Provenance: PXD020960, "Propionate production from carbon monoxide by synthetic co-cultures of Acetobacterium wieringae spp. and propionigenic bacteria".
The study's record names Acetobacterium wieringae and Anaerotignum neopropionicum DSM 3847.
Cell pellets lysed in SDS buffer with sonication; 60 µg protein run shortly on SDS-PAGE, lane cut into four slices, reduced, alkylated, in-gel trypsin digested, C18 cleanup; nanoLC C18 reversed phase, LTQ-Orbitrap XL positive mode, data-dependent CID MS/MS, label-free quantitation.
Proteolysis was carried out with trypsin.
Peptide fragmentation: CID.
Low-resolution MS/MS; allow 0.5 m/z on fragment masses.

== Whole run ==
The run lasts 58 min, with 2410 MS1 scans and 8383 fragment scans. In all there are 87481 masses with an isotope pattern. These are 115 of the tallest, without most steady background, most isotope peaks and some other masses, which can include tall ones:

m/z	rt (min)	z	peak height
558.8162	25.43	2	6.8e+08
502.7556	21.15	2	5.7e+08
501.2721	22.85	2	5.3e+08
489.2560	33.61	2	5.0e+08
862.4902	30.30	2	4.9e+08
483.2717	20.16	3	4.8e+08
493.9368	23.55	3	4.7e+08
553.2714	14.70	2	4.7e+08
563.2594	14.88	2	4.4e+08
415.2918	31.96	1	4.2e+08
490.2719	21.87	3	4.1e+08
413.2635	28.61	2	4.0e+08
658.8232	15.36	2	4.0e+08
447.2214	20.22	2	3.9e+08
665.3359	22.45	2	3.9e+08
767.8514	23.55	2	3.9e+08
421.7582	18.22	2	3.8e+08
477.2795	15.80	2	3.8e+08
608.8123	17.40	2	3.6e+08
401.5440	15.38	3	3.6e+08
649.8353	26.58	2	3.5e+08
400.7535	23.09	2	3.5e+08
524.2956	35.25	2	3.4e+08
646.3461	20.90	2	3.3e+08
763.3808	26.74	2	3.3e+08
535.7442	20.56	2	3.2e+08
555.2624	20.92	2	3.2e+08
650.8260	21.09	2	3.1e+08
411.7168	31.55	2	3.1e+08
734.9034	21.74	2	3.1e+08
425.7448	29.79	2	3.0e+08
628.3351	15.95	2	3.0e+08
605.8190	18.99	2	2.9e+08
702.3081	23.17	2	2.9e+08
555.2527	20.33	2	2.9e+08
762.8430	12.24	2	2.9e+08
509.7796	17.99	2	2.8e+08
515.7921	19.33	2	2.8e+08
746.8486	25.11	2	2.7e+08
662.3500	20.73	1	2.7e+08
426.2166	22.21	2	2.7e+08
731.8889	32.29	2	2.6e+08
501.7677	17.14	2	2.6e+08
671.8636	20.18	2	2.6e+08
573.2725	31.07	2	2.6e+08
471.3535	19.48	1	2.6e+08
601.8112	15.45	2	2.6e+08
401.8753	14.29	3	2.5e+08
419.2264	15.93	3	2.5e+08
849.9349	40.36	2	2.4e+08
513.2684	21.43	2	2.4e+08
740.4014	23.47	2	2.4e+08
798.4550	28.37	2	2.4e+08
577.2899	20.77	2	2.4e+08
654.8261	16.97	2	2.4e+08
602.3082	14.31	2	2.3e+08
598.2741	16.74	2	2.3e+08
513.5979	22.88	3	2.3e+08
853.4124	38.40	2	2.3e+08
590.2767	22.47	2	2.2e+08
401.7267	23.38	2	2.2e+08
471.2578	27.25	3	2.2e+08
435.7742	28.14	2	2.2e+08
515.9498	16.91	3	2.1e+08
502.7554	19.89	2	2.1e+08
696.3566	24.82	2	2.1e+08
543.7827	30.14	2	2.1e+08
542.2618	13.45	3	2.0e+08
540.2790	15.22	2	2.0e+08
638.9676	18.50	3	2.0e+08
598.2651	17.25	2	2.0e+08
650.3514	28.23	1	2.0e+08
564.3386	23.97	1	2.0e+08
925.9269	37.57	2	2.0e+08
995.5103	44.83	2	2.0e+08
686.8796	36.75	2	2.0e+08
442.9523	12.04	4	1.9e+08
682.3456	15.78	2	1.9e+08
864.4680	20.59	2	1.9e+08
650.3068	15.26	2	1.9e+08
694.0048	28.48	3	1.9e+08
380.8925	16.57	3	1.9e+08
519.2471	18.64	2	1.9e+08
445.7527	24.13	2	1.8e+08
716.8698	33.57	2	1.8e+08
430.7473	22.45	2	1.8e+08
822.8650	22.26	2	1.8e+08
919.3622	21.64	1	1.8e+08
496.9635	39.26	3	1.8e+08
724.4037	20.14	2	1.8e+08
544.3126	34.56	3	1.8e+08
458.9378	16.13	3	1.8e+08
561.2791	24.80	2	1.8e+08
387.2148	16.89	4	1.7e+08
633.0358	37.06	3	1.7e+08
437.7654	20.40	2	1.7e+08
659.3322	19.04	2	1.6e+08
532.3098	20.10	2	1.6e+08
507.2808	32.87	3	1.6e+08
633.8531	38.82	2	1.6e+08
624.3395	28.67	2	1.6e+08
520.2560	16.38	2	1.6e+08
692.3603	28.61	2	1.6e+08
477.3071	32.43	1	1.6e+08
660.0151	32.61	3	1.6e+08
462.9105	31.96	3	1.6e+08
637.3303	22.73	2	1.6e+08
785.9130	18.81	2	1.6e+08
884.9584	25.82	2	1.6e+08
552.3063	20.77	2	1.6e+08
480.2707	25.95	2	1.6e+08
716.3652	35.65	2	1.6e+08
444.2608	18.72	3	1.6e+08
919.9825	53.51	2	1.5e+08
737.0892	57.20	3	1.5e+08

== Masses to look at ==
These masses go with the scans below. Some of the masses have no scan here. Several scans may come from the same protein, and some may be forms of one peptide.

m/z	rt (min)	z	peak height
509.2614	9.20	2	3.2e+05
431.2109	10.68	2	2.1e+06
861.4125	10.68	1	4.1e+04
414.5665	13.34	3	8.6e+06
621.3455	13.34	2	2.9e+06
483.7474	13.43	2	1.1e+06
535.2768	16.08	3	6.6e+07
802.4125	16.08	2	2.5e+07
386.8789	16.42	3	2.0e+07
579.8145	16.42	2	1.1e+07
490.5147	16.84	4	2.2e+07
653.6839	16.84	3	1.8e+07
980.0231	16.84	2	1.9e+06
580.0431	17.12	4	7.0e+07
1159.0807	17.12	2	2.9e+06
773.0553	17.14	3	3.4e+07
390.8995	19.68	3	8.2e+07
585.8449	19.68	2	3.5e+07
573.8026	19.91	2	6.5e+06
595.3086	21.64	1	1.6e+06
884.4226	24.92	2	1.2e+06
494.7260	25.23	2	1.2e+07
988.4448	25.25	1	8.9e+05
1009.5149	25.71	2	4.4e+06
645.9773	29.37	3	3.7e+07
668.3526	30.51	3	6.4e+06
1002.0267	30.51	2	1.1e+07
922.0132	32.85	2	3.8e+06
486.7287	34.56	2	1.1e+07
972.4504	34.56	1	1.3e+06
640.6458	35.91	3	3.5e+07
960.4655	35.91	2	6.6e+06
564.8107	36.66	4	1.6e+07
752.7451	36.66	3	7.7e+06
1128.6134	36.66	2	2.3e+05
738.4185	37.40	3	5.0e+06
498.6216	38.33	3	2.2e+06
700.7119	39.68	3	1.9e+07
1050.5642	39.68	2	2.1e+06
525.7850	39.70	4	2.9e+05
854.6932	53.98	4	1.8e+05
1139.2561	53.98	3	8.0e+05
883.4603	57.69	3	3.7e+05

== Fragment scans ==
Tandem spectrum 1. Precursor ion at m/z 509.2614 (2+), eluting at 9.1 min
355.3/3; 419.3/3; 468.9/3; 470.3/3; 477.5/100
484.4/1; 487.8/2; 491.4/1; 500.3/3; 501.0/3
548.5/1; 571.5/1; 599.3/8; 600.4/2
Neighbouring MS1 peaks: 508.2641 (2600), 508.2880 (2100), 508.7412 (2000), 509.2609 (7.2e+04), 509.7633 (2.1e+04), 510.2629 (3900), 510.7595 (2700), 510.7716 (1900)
Peptide candidates:
  RAIEEPM(+15.99)R, high
Protein: Chaperonin GroEL (groL, A0A1F2PEH1)
Peak identities:
* 419.3 = y3
* 470.3 = b4
* 599.3 = b5
* 600.4 = b5 M+1

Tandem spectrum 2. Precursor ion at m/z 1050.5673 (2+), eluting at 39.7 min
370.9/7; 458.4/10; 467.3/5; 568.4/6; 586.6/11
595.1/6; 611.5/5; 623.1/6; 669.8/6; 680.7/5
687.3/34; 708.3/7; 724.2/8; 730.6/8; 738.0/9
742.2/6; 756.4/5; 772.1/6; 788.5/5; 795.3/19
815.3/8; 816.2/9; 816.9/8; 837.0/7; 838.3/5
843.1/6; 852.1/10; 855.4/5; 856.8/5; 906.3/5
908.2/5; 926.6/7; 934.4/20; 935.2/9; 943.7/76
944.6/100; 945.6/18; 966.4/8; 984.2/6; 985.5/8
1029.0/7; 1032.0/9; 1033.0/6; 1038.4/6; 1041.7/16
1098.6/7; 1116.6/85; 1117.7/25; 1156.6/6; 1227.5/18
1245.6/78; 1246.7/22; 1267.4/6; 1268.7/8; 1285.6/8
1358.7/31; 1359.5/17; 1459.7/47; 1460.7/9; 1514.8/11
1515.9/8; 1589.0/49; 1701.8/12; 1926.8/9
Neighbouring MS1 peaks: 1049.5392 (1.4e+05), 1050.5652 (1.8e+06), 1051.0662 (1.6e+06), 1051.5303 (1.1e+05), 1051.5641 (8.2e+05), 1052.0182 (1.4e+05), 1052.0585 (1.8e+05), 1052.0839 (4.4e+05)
Peptide candidates:
  VDALIETLEGDEKTGAGIIR, very high
Protein: Chaperonin GroEL (groL, A0A1F2PEH1)
Peak identities:
* 458.4 = y4
* 568.4 = y6-H2O
* 586.6 = y6
* 687.3 = y7
* 724.2 = b7-H2O
* 730.6 = y14^2
* 795.3 = y15^2
* 815.3 = y8
* 855.4 = b8
* 908.2 = y17^2
* 926.6 = y9-H2O
* 943.7 = y18^2
* 944.6 = y9
* 945.6 = y9 M+1
* 966.4 = b9-H2O
* 1098.6 = y11-H2O
* 1116.6 = y11
* 1117.7 = y11 M+1
* 1156.6 = b11
* 1245.6 = y12
* 1246.7 = y12 M+1
* 1267.4 = b12-H2O
* 1268.7 = b12-NH3
* 1285.6 = b12
* 1358.7 = y13
* 1359.5 = y13 M+1
* 1459.7 = y14
* 1460.7 = y14 M+1
* 1514.8 = b14
* 1515.9 = b14 M+1
* 1589.0 = y15
* 1701.8 = y16

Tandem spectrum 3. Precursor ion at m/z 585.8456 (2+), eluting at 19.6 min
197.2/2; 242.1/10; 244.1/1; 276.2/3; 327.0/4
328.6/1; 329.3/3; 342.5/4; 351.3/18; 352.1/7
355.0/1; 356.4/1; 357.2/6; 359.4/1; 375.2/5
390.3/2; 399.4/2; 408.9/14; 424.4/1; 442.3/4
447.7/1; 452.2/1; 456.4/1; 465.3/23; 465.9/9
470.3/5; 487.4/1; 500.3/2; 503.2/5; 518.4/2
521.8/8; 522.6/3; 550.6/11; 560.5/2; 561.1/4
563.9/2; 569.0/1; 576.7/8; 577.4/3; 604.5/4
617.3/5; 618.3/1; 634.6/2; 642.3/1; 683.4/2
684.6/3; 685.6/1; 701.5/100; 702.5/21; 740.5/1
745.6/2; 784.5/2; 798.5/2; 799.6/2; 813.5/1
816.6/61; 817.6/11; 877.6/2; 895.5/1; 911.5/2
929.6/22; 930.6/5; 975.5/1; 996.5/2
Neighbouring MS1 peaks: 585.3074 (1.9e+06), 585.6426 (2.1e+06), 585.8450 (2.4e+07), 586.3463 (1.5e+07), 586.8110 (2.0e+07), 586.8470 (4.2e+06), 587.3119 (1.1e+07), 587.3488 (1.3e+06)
Peptide candidates:
  AGIIDPTKVTR, very high
Protein: Chaperonin GroEL (groL, A0A1F2PEH1)
Peak identities:
* 242.1 = b3
* 276.2 = y2
* 351.3 = y6^2
* 357.2 = y3-H2O
* 375.2 = y3
* 408.9 = y7^2
* 442.3 = a5
* 465.3 = y8^2
* 470.3 = b5
* 503.2 = y4
* 521.8 = y9^2
* 550.6 = y10^2
* 604.5 = y5
* 701.5 = y6
* 702.5 = y6 M+1
* 798.5 = y7-H2O
* 816.6 = y7
* 817.6 = y7 M+1
* 877.6 = b9-H2O
* 929.6 = y8
* 930.6 = y8 M+1

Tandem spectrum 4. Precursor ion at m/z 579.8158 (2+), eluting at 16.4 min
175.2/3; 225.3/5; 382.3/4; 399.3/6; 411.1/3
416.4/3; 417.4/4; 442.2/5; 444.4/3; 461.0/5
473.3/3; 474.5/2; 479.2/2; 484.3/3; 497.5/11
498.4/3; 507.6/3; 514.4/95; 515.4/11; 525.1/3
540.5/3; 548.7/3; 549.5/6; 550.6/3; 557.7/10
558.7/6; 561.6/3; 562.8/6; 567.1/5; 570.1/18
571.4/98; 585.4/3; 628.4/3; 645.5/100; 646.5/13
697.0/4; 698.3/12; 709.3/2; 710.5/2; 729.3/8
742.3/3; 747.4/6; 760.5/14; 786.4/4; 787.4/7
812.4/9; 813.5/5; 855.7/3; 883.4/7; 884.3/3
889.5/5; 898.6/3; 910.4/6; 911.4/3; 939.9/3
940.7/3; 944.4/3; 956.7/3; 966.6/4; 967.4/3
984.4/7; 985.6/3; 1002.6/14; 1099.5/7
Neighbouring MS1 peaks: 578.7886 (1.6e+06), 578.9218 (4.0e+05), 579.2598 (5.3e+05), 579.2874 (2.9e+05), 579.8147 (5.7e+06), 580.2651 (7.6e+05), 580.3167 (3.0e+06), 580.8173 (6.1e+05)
Peptide candidates:
  RIEDALNATR, very high
Protein: Chaperonin GroEL (groL, A0A1F2PEH1)
Peak identities:
* 175.2 = y1
* 382.3 = b3-NH3
* 399.3 = b3
* 514.4 = b4
* 515.4 = b4 M+1
* 585.4 = b5
* 628.4 = y6-NH3
* 645.5 = y6
* 646.5 = y6 M+1
* 698.3 = b6
* 742.3 = y7-H2O
* 760.5 = y7
* 812.4 = b7
* 813.5 = b7 M+1
* 883.4 = b8
* 884.3 = b8 M+1
* 889.5 = y8
* 966.6 = b9-H2O
* 1002.6 = y9

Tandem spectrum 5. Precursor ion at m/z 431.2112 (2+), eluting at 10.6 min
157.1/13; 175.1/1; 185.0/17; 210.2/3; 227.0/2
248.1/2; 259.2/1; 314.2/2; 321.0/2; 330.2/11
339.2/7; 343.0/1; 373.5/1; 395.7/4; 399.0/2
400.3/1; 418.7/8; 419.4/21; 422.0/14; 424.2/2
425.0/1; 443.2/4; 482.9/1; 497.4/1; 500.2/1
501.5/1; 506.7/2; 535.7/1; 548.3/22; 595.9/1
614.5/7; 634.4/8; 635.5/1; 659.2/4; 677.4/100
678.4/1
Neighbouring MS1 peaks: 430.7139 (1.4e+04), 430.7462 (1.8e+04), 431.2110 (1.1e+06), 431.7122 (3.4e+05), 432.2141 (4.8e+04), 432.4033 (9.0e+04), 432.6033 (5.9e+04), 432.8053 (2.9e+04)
Against scan 1, the neutral mass is about 156.10 Da lighter. The peaks in common include that scan's y3. Shifted by that mass: that scan's b4 to 314.2 (b3 here), b5 to 443.2 (b4 here).
Peptide candidates:
  AIEEPM(+15.99)R, very high
Protein: Chaperonin GroEL (groL, A0A1F2PEH1)
Peak identities:
* 157.1 = a2 or y1-H2O
* 185.0 = b2
* 314.2 = b3
* 330.2 = y5-H2O^2
* 339.2 = y5^2
* 395.7 = y6^2
* 419.4 = y3
* 422.0 = prec-H2O^2
* 443.2 = b4
* 548.3 = y4
* 677.4 = y5
* 678.4 = y5 M+1

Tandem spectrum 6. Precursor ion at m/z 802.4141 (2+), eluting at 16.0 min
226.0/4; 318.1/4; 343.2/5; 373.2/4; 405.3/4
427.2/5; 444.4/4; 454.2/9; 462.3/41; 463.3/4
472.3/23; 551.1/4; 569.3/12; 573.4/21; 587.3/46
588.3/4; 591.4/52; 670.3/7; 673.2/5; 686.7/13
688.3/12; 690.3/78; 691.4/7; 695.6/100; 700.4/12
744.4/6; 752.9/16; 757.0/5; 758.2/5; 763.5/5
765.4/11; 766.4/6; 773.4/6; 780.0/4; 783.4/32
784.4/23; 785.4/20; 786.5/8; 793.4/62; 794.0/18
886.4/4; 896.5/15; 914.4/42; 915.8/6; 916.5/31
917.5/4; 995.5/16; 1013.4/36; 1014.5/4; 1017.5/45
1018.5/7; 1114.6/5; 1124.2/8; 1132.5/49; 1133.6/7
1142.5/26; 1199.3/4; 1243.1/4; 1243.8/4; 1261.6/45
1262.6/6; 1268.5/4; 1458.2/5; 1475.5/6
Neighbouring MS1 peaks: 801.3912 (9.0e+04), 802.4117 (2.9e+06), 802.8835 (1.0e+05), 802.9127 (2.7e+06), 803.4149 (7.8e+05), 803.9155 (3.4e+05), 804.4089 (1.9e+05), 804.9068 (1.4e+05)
Peptide candidates:
  VDKEDTIIVEGSGNK, very high
Protein: Chaperonin GroEL (groL, A0A1F2PEH1)
Peak identities:
* 318.1 = y3
* 343.2 = b3
* 405.3 = y4
* 454.2 = b4-H2O
* 462.3 = y5
* 463.3 = y5 M+1
* 472.3 = b4
* 569.3 = b5-H2O
* 573.4 = y6-H2O
* 587.3 = b5
* 588.3 = b5 M+1
* 591.4 = y6
* 670.3 = b6-H2O
* 673.2 = y7-NH3
* 688.3 = b6
* 690.3 = y7
* 691.4 = y7 M+1
* 695.6 = y13^2
* 752.9 = y14^2
* 773.4 = a7
* 783.4 = b7-H2O
* 793.4 = prec-H2O^2
* 886.4 = a8
* 896.5 = b8-H2O
* 914.4 = b8
* 916.5 = y9
* 917.5 = y9 M+1
* 995.5 = b9-H2O
* 1013.4 = b9
* 1014.5 = b9 M+1
* 1017.5 = y10
* 1018.5 = y10 M+1
* 1132.5 = y11
* 1133.6 = y11 M+1
* 1142.5 = b10
* 1261.6 = y12
* 1262.6 = y12 M+1
* 1268.5 = b12-H2O

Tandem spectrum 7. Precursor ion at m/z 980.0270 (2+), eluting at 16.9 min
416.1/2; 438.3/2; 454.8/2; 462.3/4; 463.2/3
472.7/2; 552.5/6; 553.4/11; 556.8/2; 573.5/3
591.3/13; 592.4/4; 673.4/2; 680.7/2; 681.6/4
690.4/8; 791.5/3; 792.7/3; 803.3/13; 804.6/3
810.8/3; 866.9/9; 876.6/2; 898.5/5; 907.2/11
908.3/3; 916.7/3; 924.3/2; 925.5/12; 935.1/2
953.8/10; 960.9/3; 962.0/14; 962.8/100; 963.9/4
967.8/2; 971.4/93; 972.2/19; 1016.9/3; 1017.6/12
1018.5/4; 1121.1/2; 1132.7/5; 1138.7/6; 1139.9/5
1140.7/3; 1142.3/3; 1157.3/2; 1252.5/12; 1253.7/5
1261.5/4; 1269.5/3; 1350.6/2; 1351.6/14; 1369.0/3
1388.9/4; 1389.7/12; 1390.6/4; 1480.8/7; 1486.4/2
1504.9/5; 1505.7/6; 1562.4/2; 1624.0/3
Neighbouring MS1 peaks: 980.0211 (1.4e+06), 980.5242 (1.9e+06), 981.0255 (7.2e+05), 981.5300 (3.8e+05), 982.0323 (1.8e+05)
Relative to scan 6, this peptide measures about 355.23 Da heavier. Recurring here: scan 6's y5, y6, y7, y10 and y11.
Peptide candidates:
  QVKVDKEDTIIVEGSGNK, very high
Protein: Chaperonin GroEL (groL, A0A1F2PEH1)
Peak identities:
* 438.3 = b4-NH3
* 462.3 = y5
* 552.5 = b5-H2O
* 553.4 = b5-NH3
* 591.3 = y6
* 592.4 = y6 M+1
* 673.4 = y7-NH3
* 690.4 = y7
* 803.3 = y8
* 866.9 = y16^2
* 898.5 = y9-H2O
* 907.2 = b17^2 or y17-H2O^2
* 925.5 = b8-NH3
* 971.4 = prec-H2O^2
* 1017.6 = y10
* 1018.5 = y10 M+1
* 1132.7 = y11
* 1138.7 = b10-H2O
* 1139.9 = b10-H2O M+1
* 1389.7 = y13
* 1390.6 = y13 M+1
* 1480.8 = b13-NH3
* 1504.9 = y14
* 1505.7 = y14 M+1
* 1624.0 = b15-H2O

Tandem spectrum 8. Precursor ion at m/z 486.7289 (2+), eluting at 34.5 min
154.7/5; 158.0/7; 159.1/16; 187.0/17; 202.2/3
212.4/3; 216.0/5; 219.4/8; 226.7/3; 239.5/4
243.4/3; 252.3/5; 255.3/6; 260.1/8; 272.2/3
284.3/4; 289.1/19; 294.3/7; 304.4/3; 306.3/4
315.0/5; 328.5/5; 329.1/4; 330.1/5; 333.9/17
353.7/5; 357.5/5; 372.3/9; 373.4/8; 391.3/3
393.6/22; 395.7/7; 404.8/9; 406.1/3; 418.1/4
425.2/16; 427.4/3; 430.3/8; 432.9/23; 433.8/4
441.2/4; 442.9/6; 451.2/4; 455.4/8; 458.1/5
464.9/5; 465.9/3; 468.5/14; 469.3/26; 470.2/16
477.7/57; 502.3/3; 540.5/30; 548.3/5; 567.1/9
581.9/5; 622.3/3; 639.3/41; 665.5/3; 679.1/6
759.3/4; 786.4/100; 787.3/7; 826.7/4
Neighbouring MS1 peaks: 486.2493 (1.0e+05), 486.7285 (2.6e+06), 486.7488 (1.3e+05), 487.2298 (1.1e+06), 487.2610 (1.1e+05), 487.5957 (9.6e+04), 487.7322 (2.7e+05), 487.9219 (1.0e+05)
Peptide candidates:
  GEFVDMFK, very high
Protein: Chaperonin GroEL (groL, A0A1F2PEH1)
Peak identities:
* 159.1 = a2
* 187.0 = b2
* 294.3 = y2
* 306.3 = a3
* 333.9 = b3
* 393.6 = y6^2
* 425.2 = y3
* 477.7 = prec-H2O^2
* 540.5 = y4
* 548.3 = b5
* 622.3 = y5-NH3
* 639.3 = y5
* 679.1 = b6
* 786.4 = y6
* 787.3 = y6 M+1

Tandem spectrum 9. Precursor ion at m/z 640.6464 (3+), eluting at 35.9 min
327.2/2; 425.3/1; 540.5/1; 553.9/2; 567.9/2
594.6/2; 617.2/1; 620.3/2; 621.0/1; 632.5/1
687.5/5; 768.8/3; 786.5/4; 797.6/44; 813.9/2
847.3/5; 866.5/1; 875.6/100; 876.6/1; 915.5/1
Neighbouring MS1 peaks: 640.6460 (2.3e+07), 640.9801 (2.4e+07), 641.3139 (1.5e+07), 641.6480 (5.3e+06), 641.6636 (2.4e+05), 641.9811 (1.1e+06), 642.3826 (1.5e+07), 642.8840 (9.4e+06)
Peptide candidates:
  AVGVGYDASKGEFVDMFK, very high
Protein: Chaperonin GroEL (groL, A0A1F2PEH1)
Peak identities:
* 687.5 = y12^2
* 768.8 = y13^2
* 786.5 = y6
* 797.6 = y14^2
* 813.9 = b16^2
* 847.3 = y15^2
* 875.6 = y16^2

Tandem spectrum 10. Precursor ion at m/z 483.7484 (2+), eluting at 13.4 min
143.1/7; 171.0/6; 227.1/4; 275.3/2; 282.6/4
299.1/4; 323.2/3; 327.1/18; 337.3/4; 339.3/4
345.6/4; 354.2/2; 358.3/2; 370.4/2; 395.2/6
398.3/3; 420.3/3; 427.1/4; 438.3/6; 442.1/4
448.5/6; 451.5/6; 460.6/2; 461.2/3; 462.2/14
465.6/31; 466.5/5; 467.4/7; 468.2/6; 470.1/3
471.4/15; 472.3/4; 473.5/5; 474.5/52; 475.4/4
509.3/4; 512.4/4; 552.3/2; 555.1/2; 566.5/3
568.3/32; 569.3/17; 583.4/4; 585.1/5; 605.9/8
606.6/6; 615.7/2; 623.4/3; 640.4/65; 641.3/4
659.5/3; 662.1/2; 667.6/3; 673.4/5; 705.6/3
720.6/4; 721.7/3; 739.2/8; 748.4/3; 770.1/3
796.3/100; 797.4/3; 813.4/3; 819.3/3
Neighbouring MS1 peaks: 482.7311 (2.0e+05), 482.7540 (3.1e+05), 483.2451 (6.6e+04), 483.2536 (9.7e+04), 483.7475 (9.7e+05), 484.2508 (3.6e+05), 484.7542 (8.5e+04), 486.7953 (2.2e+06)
Peptide candidates:
  AVGVGYDASK, very high
Protein: Chaperonin GroEL (groL, A0A1F2PEH1)
Peak identities:
* 143.1 = a2
* 171.0 = b2
* 299.1 = a4
* 327.1 = b4
* 420.3 = y4
* 474.5 = prec-H2O^2
* 640.4 = y6
* 641.3 = y6 M+1
* 739.2 = y7
* 796.3 = y8
* 797.4 = y8 M+1

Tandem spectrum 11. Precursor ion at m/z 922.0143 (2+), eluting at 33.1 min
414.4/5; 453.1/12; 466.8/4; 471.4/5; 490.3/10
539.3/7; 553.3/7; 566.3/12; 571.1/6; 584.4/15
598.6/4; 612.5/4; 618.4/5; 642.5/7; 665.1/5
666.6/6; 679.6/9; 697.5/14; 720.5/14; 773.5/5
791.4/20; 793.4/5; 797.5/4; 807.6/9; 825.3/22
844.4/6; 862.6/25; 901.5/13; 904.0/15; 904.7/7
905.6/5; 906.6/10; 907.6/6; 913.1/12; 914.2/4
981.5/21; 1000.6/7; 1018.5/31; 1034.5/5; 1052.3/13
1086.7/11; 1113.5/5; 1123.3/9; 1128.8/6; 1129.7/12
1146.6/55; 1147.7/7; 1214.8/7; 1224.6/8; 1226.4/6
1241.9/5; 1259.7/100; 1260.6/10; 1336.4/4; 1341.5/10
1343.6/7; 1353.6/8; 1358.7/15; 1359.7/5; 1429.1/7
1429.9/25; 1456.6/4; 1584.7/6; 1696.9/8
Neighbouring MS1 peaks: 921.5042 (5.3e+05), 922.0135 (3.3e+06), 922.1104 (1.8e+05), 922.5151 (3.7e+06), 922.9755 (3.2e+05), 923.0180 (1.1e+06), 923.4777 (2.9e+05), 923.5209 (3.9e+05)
Peptide candidates:
  LSGGVAVIQVGAATETELK, very high
Protein: Chaperonin GroEL (groL, A0A1F2PEH1)
Peak identities:
* 414.4 = b5
* 490.3 = y4
* 566.3 = b7-H2O
* 584.4 = b7
* 697.5 = b8
* 720.5 = y6
* 791.4 = y7
* 793.4 = y16^2
* 797.5 = a9
* 807.6 = b9-H2O
* 825.3 = b9
* 844.4 = y8-H2O
* 862.6 = y8
* 901.5 = y9-H2O
* 906.6 = b10-H2O
* 913.1 = prec-H2O^2
* 981.5 = b11
* 1000.6 = y10-H2O
* 1018.5 = y10
* 1034.5 = b12-H2O
* 1146.6 = y11
* 1147.7 = y11 M+1
* 1224.6 = b14
* 1259.7 = y12
* 1260.6 = y12 M+1
* 1353.6 = b15
* 1358.7 = y13
* 1359.7 = y13 M+1
* 1429.9 = y14
* 1696.9 = b18

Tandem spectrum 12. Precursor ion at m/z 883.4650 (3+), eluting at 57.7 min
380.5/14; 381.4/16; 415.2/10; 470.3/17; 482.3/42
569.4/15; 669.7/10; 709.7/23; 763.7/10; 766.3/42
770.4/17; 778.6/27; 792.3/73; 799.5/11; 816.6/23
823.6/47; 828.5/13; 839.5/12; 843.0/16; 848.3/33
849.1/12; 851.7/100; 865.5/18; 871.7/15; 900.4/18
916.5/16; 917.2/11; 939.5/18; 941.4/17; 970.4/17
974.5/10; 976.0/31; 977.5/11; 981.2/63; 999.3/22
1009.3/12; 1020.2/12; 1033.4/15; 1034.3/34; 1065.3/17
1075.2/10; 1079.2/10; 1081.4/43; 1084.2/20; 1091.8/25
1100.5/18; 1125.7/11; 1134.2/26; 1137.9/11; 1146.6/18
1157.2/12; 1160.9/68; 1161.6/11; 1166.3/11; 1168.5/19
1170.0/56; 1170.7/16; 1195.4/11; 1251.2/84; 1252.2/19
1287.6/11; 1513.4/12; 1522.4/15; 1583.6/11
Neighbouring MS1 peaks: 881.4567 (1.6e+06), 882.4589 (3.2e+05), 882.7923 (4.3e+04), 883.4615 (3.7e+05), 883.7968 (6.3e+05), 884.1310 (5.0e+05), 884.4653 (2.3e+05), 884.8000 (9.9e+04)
Peptide candidates:
  GLEGLEEATVTDLALALEGGVQTAYK, high
Protein: DAK2 domain protein (CLNEO_06960, A0A136WGA1, Anaerotignum neopropionicum)
Peak identities:
* 381.4 = y3
* 470.3 = b5
* 482.3 = y4
* 766.3 = y7
* 792.3 = b16^2
* 799.5 = b8
* 823.6 = y8
* 849.1 = b17^2
* 900.4 = b9
* 970.4 = b20^2
* 999.3 = b10
* 1020.2 = b21^2
* 1065.3 = y10
* 1075.2 = b22-H2O^2
* 1084.2 = b22^2
* 1100.5 = b11
* 1125.7 = b23-H2O^2
* 1146.6 = y22^2
* 1170.0 = b24^2

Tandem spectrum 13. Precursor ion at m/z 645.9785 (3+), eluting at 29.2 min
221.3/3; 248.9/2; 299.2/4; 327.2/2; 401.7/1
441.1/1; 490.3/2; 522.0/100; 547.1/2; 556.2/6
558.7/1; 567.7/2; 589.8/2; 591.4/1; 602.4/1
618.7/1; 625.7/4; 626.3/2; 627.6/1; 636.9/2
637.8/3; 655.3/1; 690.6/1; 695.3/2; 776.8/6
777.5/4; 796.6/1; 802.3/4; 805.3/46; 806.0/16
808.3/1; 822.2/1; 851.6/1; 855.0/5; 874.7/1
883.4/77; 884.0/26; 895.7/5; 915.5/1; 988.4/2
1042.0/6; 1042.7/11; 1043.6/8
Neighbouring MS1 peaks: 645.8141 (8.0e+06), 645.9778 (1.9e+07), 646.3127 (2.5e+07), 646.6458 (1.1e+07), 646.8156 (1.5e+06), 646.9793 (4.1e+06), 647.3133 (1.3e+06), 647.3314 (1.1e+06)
Compared with scan 9, the neutral mass is about 16.00 Da heavier. Moved by the same mass, divided by the ion's charge: that scan's y12^2 to 695.3, y13^2 to 776.8, y14^2 to 805.3, y15^2 to 855.0, y16^2 to 883.4.
Peptide candidates:
  AVGVGYDASKGEFVDM(+15.99)FK, very high
Protein: Chaperonin GroEL (groL, A0A1F2PEH1)
Peak identities:
* 221.3 = y3^2
* 299.2 = a4
* 327.2 = b4
* 556.2 = y4
* 567.7 = b12^2
* 637.8 = y11^2
* 695.3 = y12^2
* 776.8 = y13^2
* 805.3 = y14^2
* 855.0 = y15^2
* 883.4 = y16^2
* 895.7 = b17^2

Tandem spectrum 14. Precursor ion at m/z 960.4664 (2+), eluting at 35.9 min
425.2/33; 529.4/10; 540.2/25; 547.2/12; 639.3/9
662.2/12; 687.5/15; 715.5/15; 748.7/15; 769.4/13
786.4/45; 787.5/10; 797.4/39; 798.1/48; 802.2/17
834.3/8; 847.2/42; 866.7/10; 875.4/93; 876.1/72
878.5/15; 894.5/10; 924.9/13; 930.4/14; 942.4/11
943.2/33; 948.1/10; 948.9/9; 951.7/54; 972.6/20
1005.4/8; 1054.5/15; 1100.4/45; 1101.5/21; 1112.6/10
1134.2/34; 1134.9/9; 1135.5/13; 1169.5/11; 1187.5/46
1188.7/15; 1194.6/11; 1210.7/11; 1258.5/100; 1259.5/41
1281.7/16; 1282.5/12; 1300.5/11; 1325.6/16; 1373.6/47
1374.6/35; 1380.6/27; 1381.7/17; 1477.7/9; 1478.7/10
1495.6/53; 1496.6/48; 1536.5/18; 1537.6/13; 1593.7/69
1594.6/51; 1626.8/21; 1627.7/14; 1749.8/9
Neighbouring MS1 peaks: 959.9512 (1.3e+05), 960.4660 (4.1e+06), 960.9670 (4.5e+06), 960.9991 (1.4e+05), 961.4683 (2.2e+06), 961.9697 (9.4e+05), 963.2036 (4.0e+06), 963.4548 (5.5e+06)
The same neutral mass as scan 9, at another charge and at about the same time. Recurring here: that scan's y6, y12^2, y14^2, y15^2 and y16^2.
Peptide candidates:
  AVGVGYDASKGEFVDMFK, very high
Protein: Chaperonin GroEL (groL, A0A1F2PEH1)
Peak identities:
* 425.2 = y3
* 529.4 = b6-H2O
* 540.2 = y4
* 547.2 = b6
* 639.3 = y5
* 662.2 = b7
* 687.5 = y12^2
* 786.4 = y6
* 787.5 = y6 M+1
* 797.4 = y14^2
* 802.2 = b9-H2O
* 847.2 = y15^2
* 875.4 = y16^2
* 924.9 = y17^2
* 930.4 = b10-H2O
* 951.7 = prec-H2O^2
* 972.6 = y8
* 1005.4 = b11
* 1100.4 = y9
* 1101.5 = y9 M+1
* 1169.5 = y10-H2O
* 1187.5 = y10
* 1188.7 = y10 M+1
* 1258.5 = y11
* 1259.5 = y11 M+1
* 1281.7 = b13
* 1282.5 = b13 M+1
* 1373.6 = y12
* 1374.6 = y12 M+1
* 1380.6 = b14
* 1381.7 = b14 M+1
* 1477.7 = b15-H2O
* 1478.7 = b15-NH3
* 1495.6 = b15
* 1496.6 = b15 M+1
* 1536.5 = y13
* 1537.6 = y13 M+1
* 1593.7 = y14
* 1594.6 = y14 M+1
* 1626.8 = b16
* 1627.7 = b16 M+1
* 1749.8 = y16

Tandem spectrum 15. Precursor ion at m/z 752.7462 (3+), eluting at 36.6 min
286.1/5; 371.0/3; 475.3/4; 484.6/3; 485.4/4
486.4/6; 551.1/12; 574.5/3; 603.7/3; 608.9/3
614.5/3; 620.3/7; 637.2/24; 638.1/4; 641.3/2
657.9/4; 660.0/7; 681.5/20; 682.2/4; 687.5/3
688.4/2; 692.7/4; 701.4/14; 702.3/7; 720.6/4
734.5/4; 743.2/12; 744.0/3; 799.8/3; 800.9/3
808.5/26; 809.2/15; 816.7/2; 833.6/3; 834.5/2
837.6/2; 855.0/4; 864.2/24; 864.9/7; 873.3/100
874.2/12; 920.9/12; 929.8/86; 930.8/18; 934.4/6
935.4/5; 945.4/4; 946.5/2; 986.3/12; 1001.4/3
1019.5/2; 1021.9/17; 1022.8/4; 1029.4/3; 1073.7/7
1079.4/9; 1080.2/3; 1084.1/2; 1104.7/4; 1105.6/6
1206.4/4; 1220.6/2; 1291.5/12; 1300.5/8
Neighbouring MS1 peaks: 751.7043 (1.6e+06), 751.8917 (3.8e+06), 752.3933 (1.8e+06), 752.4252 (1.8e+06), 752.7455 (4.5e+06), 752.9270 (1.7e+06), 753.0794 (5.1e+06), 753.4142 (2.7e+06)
Relative to scan 2, this peptide measures about 156.10 Da heavier. Moved by the same mass, divided by the ion's charge: scan 2's y4 to 614.5 (y5 here), y14^2 to 808.5 (y15^2 here), y15^2 to 873.3 (y16^2 here), y17^2 to 986.3 (y18^2 here), y18^2 to 1021.9 (y19^2 here).
Peptide candidates:
  VDALIETLEGDEKTGAGIIRR, very high
Protein: Chaperonin GroEL (groL, A0A1F2PEH1)
Peak identities:
* 286.1 = b3
* 551.1 = y10^2
* 614.5 = y5
* 637.2 = y12^2
* 641.3 = b6
* 681.5 = y19^3
* 701.4 = y13^2
* 808.5 = y15^2
* 864.2 = y16-H2O^2
* 873.3 = y16^2
* 920.9 = y17-H2O^2 or y17-NH3^2
* 929.8 = y17^2
* 986.3 = y18^2
* 1021.9 = y19^2
* 1079.4 = y20^2

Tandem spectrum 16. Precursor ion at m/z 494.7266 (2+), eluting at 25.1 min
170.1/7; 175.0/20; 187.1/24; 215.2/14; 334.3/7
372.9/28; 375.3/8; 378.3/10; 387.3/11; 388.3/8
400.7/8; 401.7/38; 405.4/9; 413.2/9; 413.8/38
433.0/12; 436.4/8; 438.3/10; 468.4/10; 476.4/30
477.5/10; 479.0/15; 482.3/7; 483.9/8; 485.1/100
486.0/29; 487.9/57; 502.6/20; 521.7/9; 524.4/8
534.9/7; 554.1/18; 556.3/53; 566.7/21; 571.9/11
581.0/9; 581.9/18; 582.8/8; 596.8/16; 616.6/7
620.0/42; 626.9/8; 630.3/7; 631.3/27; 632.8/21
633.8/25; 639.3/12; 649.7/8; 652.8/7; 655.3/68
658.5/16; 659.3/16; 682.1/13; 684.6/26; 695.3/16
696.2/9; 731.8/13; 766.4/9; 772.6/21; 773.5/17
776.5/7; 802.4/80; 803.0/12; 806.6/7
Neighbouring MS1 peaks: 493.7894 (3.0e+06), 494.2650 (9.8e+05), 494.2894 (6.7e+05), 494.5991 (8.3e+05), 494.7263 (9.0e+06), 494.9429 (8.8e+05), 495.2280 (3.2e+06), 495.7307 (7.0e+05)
Against scan 8, the neutral mass is about 16.00 Da heavier. The peaks in common include that scan's b2 and b3. Shifted by that mass, divided by the ion's charge: scan 8's b6 to 695.3, y4 to 556.3, y5 to 655.3, y6 to 802.4, y6^2 to 401.7.
Peptide candidates:
  GEFVDM(+15.99)FK, high
Protein: Chaperonin GroEL (groL, A0A1F2PEH1)
Peak identities:
* 187.1 = b2
* 334.3 = b3
* 401.7 = y6^2
* 433.0 = b4
* 556.3 = y4
* 655.3 = y5
* 695.3 = b6
* 696.2 = b6 M+1
* 802.4 = y6

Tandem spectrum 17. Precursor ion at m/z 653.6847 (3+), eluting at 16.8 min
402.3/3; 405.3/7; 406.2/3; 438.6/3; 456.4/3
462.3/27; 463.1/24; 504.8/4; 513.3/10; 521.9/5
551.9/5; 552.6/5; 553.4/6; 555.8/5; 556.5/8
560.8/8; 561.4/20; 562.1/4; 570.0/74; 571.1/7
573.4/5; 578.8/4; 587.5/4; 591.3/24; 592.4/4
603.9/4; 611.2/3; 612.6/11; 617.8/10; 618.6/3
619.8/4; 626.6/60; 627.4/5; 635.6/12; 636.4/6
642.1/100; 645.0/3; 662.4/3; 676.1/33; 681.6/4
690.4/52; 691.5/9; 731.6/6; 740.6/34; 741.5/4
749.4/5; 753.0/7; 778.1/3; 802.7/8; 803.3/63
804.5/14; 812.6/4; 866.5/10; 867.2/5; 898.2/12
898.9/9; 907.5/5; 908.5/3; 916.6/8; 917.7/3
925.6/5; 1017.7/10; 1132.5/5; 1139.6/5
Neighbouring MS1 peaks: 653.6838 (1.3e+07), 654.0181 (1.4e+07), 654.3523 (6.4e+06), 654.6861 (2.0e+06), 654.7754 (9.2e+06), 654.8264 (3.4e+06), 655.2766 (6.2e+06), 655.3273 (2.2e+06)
The same neutral mass as scan 7, at another charge and at about the same time. Shared peaks include scan 7's y5, y6, y7, y8, y10, y11 and y16^2.
Peptide candidates:
  QVKVDKEDTIIVEGSGNK, very high
Protein: Chaperonin GroEL (groL, A0A1F2PEH1)
Peak identities:
* 405.3 = y4
* 462.3 = y5
* 513.3 = b9-H2O^2 or b14-H2O^3
* 553.4 = b5-NH3
* 570.0 = b10-H2O^2
* 578.8 = b10^2
* 591.3 = y6
* 592.4 = y6 M+1
* 626.6 = b11-H2O^2
* 635.6 = b11^2
* 676.1 = b12-H2O^2
* 690.4 = y7
* 691.5 = y7 M+1
* 740.6 = b13-H2O^2
* 753.0 = y14^2
* 778.1 = b14^2
* 802.7 = y15^2
* 803.3 = y8
* 804.5 = y8 M+1
* 866.5 = y16^2
* 898.2 = b17-H2O^2
* 916.6 = y9
* 917.7 = y9 M+1
* 1017.7 = y10
* 1132.5 = y11

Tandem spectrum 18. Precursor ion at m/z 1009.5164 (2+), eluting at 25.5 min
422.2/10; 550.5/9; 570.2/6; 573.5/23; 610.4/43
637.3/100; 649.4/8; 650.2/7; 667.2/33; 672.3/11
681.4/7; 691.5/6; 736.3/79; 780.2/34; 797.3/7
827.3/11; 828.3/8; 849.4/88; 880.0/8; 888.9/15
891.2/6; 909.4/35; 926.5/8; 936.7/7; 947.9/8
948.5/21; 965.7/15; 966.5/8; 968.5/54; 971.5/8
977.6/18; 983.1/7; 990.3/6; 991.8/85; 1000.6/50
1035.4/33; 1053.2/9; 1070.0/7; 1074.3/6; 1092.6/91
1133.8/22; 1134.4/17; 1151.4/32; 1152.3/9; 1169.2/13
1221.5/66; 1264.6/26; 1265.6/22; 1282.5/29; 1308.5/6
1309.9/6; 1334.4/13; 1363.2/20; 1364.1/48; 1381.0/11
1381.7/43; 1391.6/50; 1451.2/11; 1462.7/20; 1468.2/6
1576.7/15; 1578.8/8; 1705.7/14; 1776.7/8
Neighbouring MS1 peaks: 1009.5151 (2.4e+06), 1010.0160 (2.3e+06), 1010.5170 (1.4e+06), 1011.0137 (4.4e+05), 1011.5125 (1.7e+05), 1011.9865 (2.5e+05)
Peptide candidates:
  QIAENAGLEGSVIVSQM(+15.99)AGK, very high
Protein: Chaperonin GroEL (groL, A0A1F2PEH1)
Peak identities:
* 422.2 = y4
* 550.5 = y5
* 610.4 = b6-NH3
* 637.3 = y6
* 736.3 = y7
* 780.2 = b8-NH3
* 797.3 = b8
* 849.4 = y8
* 880.0 = y18-H2O^2
* 888.9 = y18^2
* 909.4 = b9-NH3
* 926.5 = b9
* 948.5 = y9
* 1000.6 = prec-H2O^2
* 1035.4 = y10
* 1092.6 = y11
* 1221.5 = y12
* 1264.6 = b13-H2O
* 1282.5 = b13
* 1334.4 = y13
* 1381.7 = b14
* 1391.6 = y14
* 1462.7 = y15
* 1576.7 = y16
* 1578.8 = b16-H2O
* 1705.7 = y17
* 1776.7 = y18

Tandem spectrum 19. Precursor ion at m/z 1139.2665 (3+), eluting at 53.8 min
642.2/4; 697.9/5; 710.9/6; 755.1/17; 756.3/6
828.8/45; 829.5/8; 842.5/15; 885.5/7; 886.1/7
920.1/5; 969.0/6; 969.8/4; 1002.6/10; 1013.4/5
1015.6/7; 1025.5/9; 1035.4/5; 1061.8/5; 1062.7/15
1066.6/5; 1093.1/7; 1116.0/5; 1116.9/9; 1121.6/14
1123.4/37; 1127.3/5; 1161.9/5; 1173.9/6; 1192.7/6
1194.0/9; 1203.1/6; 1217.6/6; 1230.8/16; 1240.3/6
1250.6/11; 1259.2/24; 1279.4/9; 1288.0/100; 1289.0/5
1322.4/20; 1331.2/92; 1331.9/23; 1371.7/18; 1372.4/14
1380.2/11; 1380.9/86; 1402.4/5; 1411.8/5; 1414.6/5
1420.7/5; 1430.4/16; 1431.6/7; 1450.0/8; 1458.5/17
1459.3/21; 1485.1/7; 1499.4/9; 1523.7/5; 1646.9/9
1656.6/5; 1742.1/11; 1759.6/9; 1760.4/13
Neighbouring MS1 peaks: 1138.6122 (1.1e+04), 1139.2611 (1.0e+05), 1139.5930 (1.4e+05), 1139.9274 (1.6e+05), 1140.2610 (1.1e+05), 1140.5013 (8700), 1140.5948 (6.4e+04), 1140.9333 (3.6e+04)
Peptide candidates:
  AAVEEGVVSGGGTAYINAIPKVDALIETLEGDEK, high
Protein: Chaperonin GroEL (groL, A0A1F2PEH1)
Peak identities:
* 755.1 = b8
* 828.8 = y15^2
* 885.5 = y16^2
* 920.1 = y8
* 1013.4 = b12
* 1025.5 = y19-H2O^2
* 1116.0 = y20^2
* 1217.6 = y11
* 1230.8 = y23^2
* 1250.6 = y24-NH3^2 or y24-H2O^2
* 1259.2 = y24^2
* 1288.0 = y25^2
* 1331.2 = y26^2
* 1371.7 = y27-H2O^2
* 1380.9 = y27^2
* 1430.4 = y28^2
* 1450.0 = y29-NH3^2 or y29-H2O^2
* 1458.5 = y29^2
* 1656.6 = y15
* 1759.6 = b19

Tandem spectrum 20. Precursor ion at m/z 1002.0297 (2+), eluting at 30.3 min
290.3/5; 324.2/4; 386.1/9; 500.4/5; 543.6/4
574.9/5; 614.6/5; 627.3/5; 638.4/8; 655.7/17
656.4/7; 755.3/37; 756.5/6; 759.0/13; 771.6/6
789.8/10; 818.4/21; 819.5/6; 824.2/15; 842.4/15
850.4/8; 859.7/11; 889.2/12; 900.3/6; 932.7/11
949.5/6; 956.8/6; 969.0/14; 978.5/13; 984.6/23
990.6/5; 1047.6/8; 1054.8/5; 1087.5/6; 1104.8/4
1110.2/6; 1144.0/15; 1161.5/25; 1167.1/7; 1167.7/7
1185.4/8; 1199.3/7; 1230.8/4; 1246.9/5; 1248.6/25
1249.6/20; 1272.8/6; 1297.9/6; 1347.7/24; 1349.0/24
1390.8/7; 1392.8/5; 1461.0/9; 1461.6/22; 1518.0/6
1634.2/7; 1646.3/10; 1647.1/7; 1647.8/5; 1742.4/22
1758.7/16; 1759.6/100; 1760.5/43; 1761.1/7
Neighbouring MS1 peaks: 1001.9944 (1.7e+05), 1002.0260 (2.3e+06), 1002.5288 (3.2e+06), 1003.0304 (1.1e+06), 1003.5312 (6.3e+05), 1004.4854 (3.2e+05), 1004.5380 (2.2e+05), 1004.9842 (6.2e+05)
Peptide candidates:
  AAVEEGVVSGGGTAYINAIPK, very high
Protein: Chaperonin GroEL (groL, A0A1F2PEH1)
Peak identities:
* 500.4 = b5
* 656.4 = b7
* 755.3 = b8
* 756.5 = b8 M+1
* 818.4 = y7
* 819.5 = y7 M+1
* 824.2 = b9-H2O
* 842.4 = b9
* 889.2 = y8
* 990.6 = y9
* 1047.6 = y10
* 1087.5 = y11-NH3
* 1161.5 = y12
* 1185.4 = b14
* 1248.6 = y13
* 1249.6 = y13 M+1
* 1347.7 = y14
* 1461.6 = b16
* 1759.6 = b19
* 1760.5 = b19 M+1

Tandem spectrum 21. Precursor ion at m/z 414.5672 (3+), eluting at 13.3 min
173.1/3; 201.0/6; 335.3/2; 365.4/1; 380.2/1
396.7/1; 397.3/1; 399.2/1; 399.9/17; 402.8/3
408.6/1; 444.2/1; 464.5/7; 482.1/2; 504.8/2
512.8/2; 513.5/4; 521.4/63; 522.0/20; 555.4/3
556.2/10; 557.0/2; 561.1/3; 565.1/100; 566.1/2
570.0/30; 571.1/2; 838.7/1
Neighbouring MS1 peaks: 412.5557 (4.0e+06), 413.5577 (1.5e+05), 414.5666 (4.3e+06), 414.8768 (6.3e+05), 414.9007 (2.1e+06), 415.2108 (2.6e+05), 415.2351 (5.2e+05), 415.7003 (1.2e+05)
Peptide candidates:
  LSNEERPVIGK, very high
Protein: Phenylalanine--tRNA ligase alpha subunit (pheS, A0A1F2PGA1)
Peak identities:
* 173.1 = a2
* 201.0 = b2
* 399.9 = y7^2
* 464.5 = y8^2
* 513.5 = y5
* 521.4 = y9^2
* 555.4 = b5-H2O
* 565.1 = y10^2

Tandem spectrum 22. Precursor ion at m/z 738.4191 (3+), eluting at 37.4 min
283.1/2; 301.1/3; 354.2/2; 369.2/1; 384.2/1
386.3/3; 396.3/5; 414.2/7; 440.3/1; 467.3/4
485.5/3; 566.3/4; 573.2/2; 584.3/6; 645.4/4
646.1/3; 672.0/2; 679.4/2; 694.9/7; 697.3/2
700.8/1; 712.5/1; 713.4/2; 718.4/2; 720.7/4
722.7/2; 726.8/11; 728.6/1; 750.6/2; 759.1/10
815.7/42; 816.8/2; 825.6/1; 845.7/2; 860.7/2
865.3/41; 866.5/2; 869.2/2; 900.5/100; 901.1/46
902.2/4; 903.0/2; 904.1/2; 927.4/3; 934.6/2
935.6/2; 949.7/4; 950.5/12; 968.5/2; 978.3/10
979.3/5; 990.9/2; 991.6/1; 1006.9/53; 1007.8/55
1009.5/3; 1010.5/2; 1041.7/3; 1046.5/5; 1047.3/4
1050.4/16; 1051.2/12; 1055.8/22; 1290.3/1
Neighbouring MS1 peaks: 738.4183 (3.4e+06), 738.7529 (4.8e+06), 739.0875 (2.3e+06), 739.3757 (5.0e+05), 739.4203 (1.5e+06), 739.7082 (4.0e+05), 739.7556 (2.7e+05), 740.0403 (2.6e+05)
Relative to scan 11, this peptide measures about 370.22 Da heavier. The peaks in common include scan 11's b5, b7 and b8. Moved by the same mass, divided by the ion's charge: that scan's y16^2 to 978.3 (y19^2 here).
Peptide candidates:
  LSGGVAVIQVGAATETELKEIK, very high
Protein: Chaperonin GroEL (groL, A0A1F2PEH1)
Peak identities:
* 414.2 = b5
* 467.3 = b6-H2O
* 566.3 = b7-H2O
* 584.3 = b7
* 645.4 = y12^2
* 697.3 = b8
* 759.1 = y14^2
* 815.7 = y15^2
* 865.3 = y16^2
* 900.5 = y17^2
* 950.5 = y18^2
* 978.3 = y19^2
* 1006.9 = y20^2
* 1050.4 = y21^2

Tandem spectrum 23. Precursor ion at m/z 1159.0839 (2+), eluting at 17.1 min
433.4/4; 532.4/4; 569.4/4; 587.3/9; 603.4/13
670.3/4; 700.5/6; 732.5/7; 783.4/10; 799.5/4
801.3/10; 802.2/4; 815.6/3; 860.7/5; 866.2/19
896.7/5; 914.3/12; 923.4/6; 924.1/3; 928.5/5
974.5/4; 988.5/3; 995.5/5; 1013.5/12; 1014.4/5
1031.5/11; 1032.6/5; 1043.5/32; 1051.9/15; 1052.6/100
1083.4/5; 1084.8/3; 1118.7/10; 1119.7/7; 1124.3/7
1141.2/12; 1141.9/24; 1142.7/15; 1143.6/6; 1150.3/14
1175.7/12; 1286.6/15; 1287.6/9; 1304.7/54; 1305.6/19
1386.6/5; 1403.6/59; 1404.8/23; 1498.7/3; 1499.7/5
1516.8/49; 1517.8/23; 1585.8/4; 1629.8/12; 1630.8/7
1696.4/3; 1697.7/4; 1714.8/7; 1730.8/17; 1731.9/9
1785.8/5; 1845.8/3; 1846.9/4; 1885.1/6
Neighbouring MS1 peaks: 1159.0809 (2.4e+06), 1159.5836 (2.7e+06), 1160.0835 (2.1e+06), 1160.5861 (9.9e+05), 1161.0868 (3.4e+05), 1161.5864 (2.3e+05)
Relative to scan 6, the neutral mass is about 713.34 Da heavier. Recurring here: scan 6's b5, b8 and b9. Shifted by that mass: that scan's y3 to 1031.5 (y9 here), y4 to 1118.7 (y10 here), y5 to 1175.7 (y11 here), y6 to 1304.7 (y12 here), y7 to 1403.6 (y13 here).
Peptide candidates:
  VDKEDTIIVEGSGNKEAVEER, very high
Protein: Chaperonin GroEL (groL, A0A1F2PEH1)
Peak identities:
* 433.4 = y3
* 532.4 = y4
* 569.4 = b5-H2O
* 587.3 = b5
* 603.4 = y5
* 670.3 = b6-H2O
* 732.5 = y6
* 783.4 = b7-H2O
* 801.3 = b7
* 802.2 = b7 M+1
* 815.6 = y15^2
* 860.7 = y7
* 866.2 = y16^2
* 896.7 = b8-H2O
* 914.3 = b8
* 923.4 = y17^2
* 974.5 = y8
* 995.5 = b9-H2O
* 1013.5 = b9
* 1014.4 = b9 M+1
* 1031.5 = y9
* 1032.6 = y9 M+1
* 1051.9 = y19^2
* 1118.7 = y10
* 1119.7 = y10 M+1
* 1150.3 = prec-H2O^2
* 1175.7 = y11
* 1286.6 = b12
* 1287.6 = b12 M+1
* 1304.7 = y12
* 1305.6 = y12 M+1
* 1386.6 = y13-NH3
* 1403.6 = y13
* 1404.8 = y13 M+1
* 1498.7 = y14-H2O
* 1499.7 = y14-NH3
* 1516.8 = y14
* 1517.8 = y14 M+1
* 1585.8 = b15
* 1629.8 = y15
* 1630.8 = y15 M+1
* 1697.7 = b16-NH3
* 1714.8 = b16
* 1730.8 = y16
* 1731.9 = y16 M+1
* 1785.8 = b17
* 1845.8 = y17
* 1846.9 = y17 M+1
* 1885.1 = b18

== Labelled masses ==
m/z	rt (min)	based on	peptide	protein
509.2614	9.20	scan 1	RAIEEPM(+15.99)R	groL
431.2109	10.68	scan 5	AIEEPM(+15.99)R	groL
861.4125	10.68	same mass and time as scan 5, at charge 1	AIEEPM(+15.99)R	groL
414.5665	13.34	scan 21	LSNEERPVIGK	pheS
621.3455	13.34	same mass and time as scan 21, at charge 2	LSNEERPVIGK	pheS
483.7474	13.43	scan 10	AVGVGYDASK	groL
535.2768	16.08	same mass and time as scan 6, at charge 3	VDKEDTIIVEGSGNK	groL
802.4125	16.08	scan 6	VDKEDTIIVEGSGNK	groL
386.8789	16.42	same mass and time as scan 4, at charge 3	RIEDALNATR	groL
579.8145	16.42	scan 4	RIEDALNATR	groL
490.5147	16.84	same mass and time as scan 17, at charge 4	QVKVDKEDTIIVEGSGNK	groL
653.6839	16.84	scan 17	QVKVDKEDTIIVEGSGNK	groL
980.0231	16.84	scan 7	QVKVDKEDTIIVEGSGNK	groL
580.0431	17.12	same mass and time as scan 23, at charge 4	VDKEDTIIVEGSGNKEAVEER	groL
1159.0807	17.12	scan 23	VDKEDTIIVEGSGNKEAVEER	groL
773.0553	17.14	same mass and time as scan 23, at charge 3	VDKEDTIIVEGSGNKEAVEER	groL
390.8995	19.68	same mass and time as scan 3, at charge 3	AGIIDPTKVTR	groL
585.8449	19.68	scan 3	AGIIDPTKVTR	groL
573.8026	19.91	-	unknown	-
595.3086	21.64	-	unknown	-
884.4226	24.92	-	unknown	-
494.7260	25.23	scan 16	GEFVDM(+15.99)FK	groL
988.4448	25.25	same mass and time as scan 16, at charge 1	GEFVDM(+15.99)FK	groL
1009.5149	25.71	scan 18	QIAENAGLEGSVIVSQM(+15.99)AGK	groL
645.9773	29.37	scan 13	AVGVGYDASKGEFVDM(+15.99)FK	groL
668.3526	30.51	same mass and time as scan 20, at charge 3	AAVEEGVVSGGGTAYINAIPK	groL
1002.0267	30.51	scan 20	AAVEEGVVSGGGTAYINAIPK	groL
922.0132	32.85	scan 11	LSGGVAVIQVGAATETELK	groL
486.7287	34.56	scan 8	GEFVDMFK	groL
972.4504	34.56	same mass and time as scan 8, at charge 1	GEFVDMFK	groL
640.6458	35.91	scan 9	AVGVGYDASKGEFVDMFK	groL
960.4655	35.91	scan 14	AVGVGYDASKGEFVDMFK	groL
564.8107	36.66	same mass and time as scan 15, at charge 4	VDALIETLEGDEKTGAGIIRR	groL
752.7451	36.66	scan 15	VDALIETLEGDEKTGAGIIRR	groL
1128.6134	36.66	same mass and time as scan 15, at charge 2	VDALIETLEGDEKTGAGIIRR	groL
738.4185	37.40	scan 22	LSGGVAVIQVGAATETELKEIK	groL
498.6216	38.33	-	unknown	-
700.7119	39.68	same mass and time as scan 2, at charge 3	VDALIETLEGDEKTGAGIIR	groL
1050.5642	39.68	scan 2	VDALIETLEGDEKTGAGIIR	groL
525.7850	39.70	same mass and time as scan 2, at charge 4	VDALIETLEGDEKTGAGIIR	groL
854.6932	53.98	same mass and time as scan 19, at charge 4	AAVEEGVVSGGGTAYINAIPKVDALIETLEGDEK	groL
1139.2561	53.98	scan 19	AAVEEGVVSGGGTAYINAIPKVDALIETLEGDEK	groL
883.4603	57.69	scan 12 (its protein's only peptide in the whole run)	GLEGLEEATVTDLALALEGGVQTAYK	DAK2 domain protein (A0A136WGA1) (rests on one peptide)

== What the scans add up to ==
- Scans 1, 2, 3, 4, 5, 6, 7, 8, 9, 10, 11, 13, 14, 15, 16, 17, 18, 19, 20, 22 and 23: 17 peptides of Chaperonin GroEL (groL, A0A1F2PEH1). These scans cover residues 320-343, 370-391 and 393-500 of its 543 residues.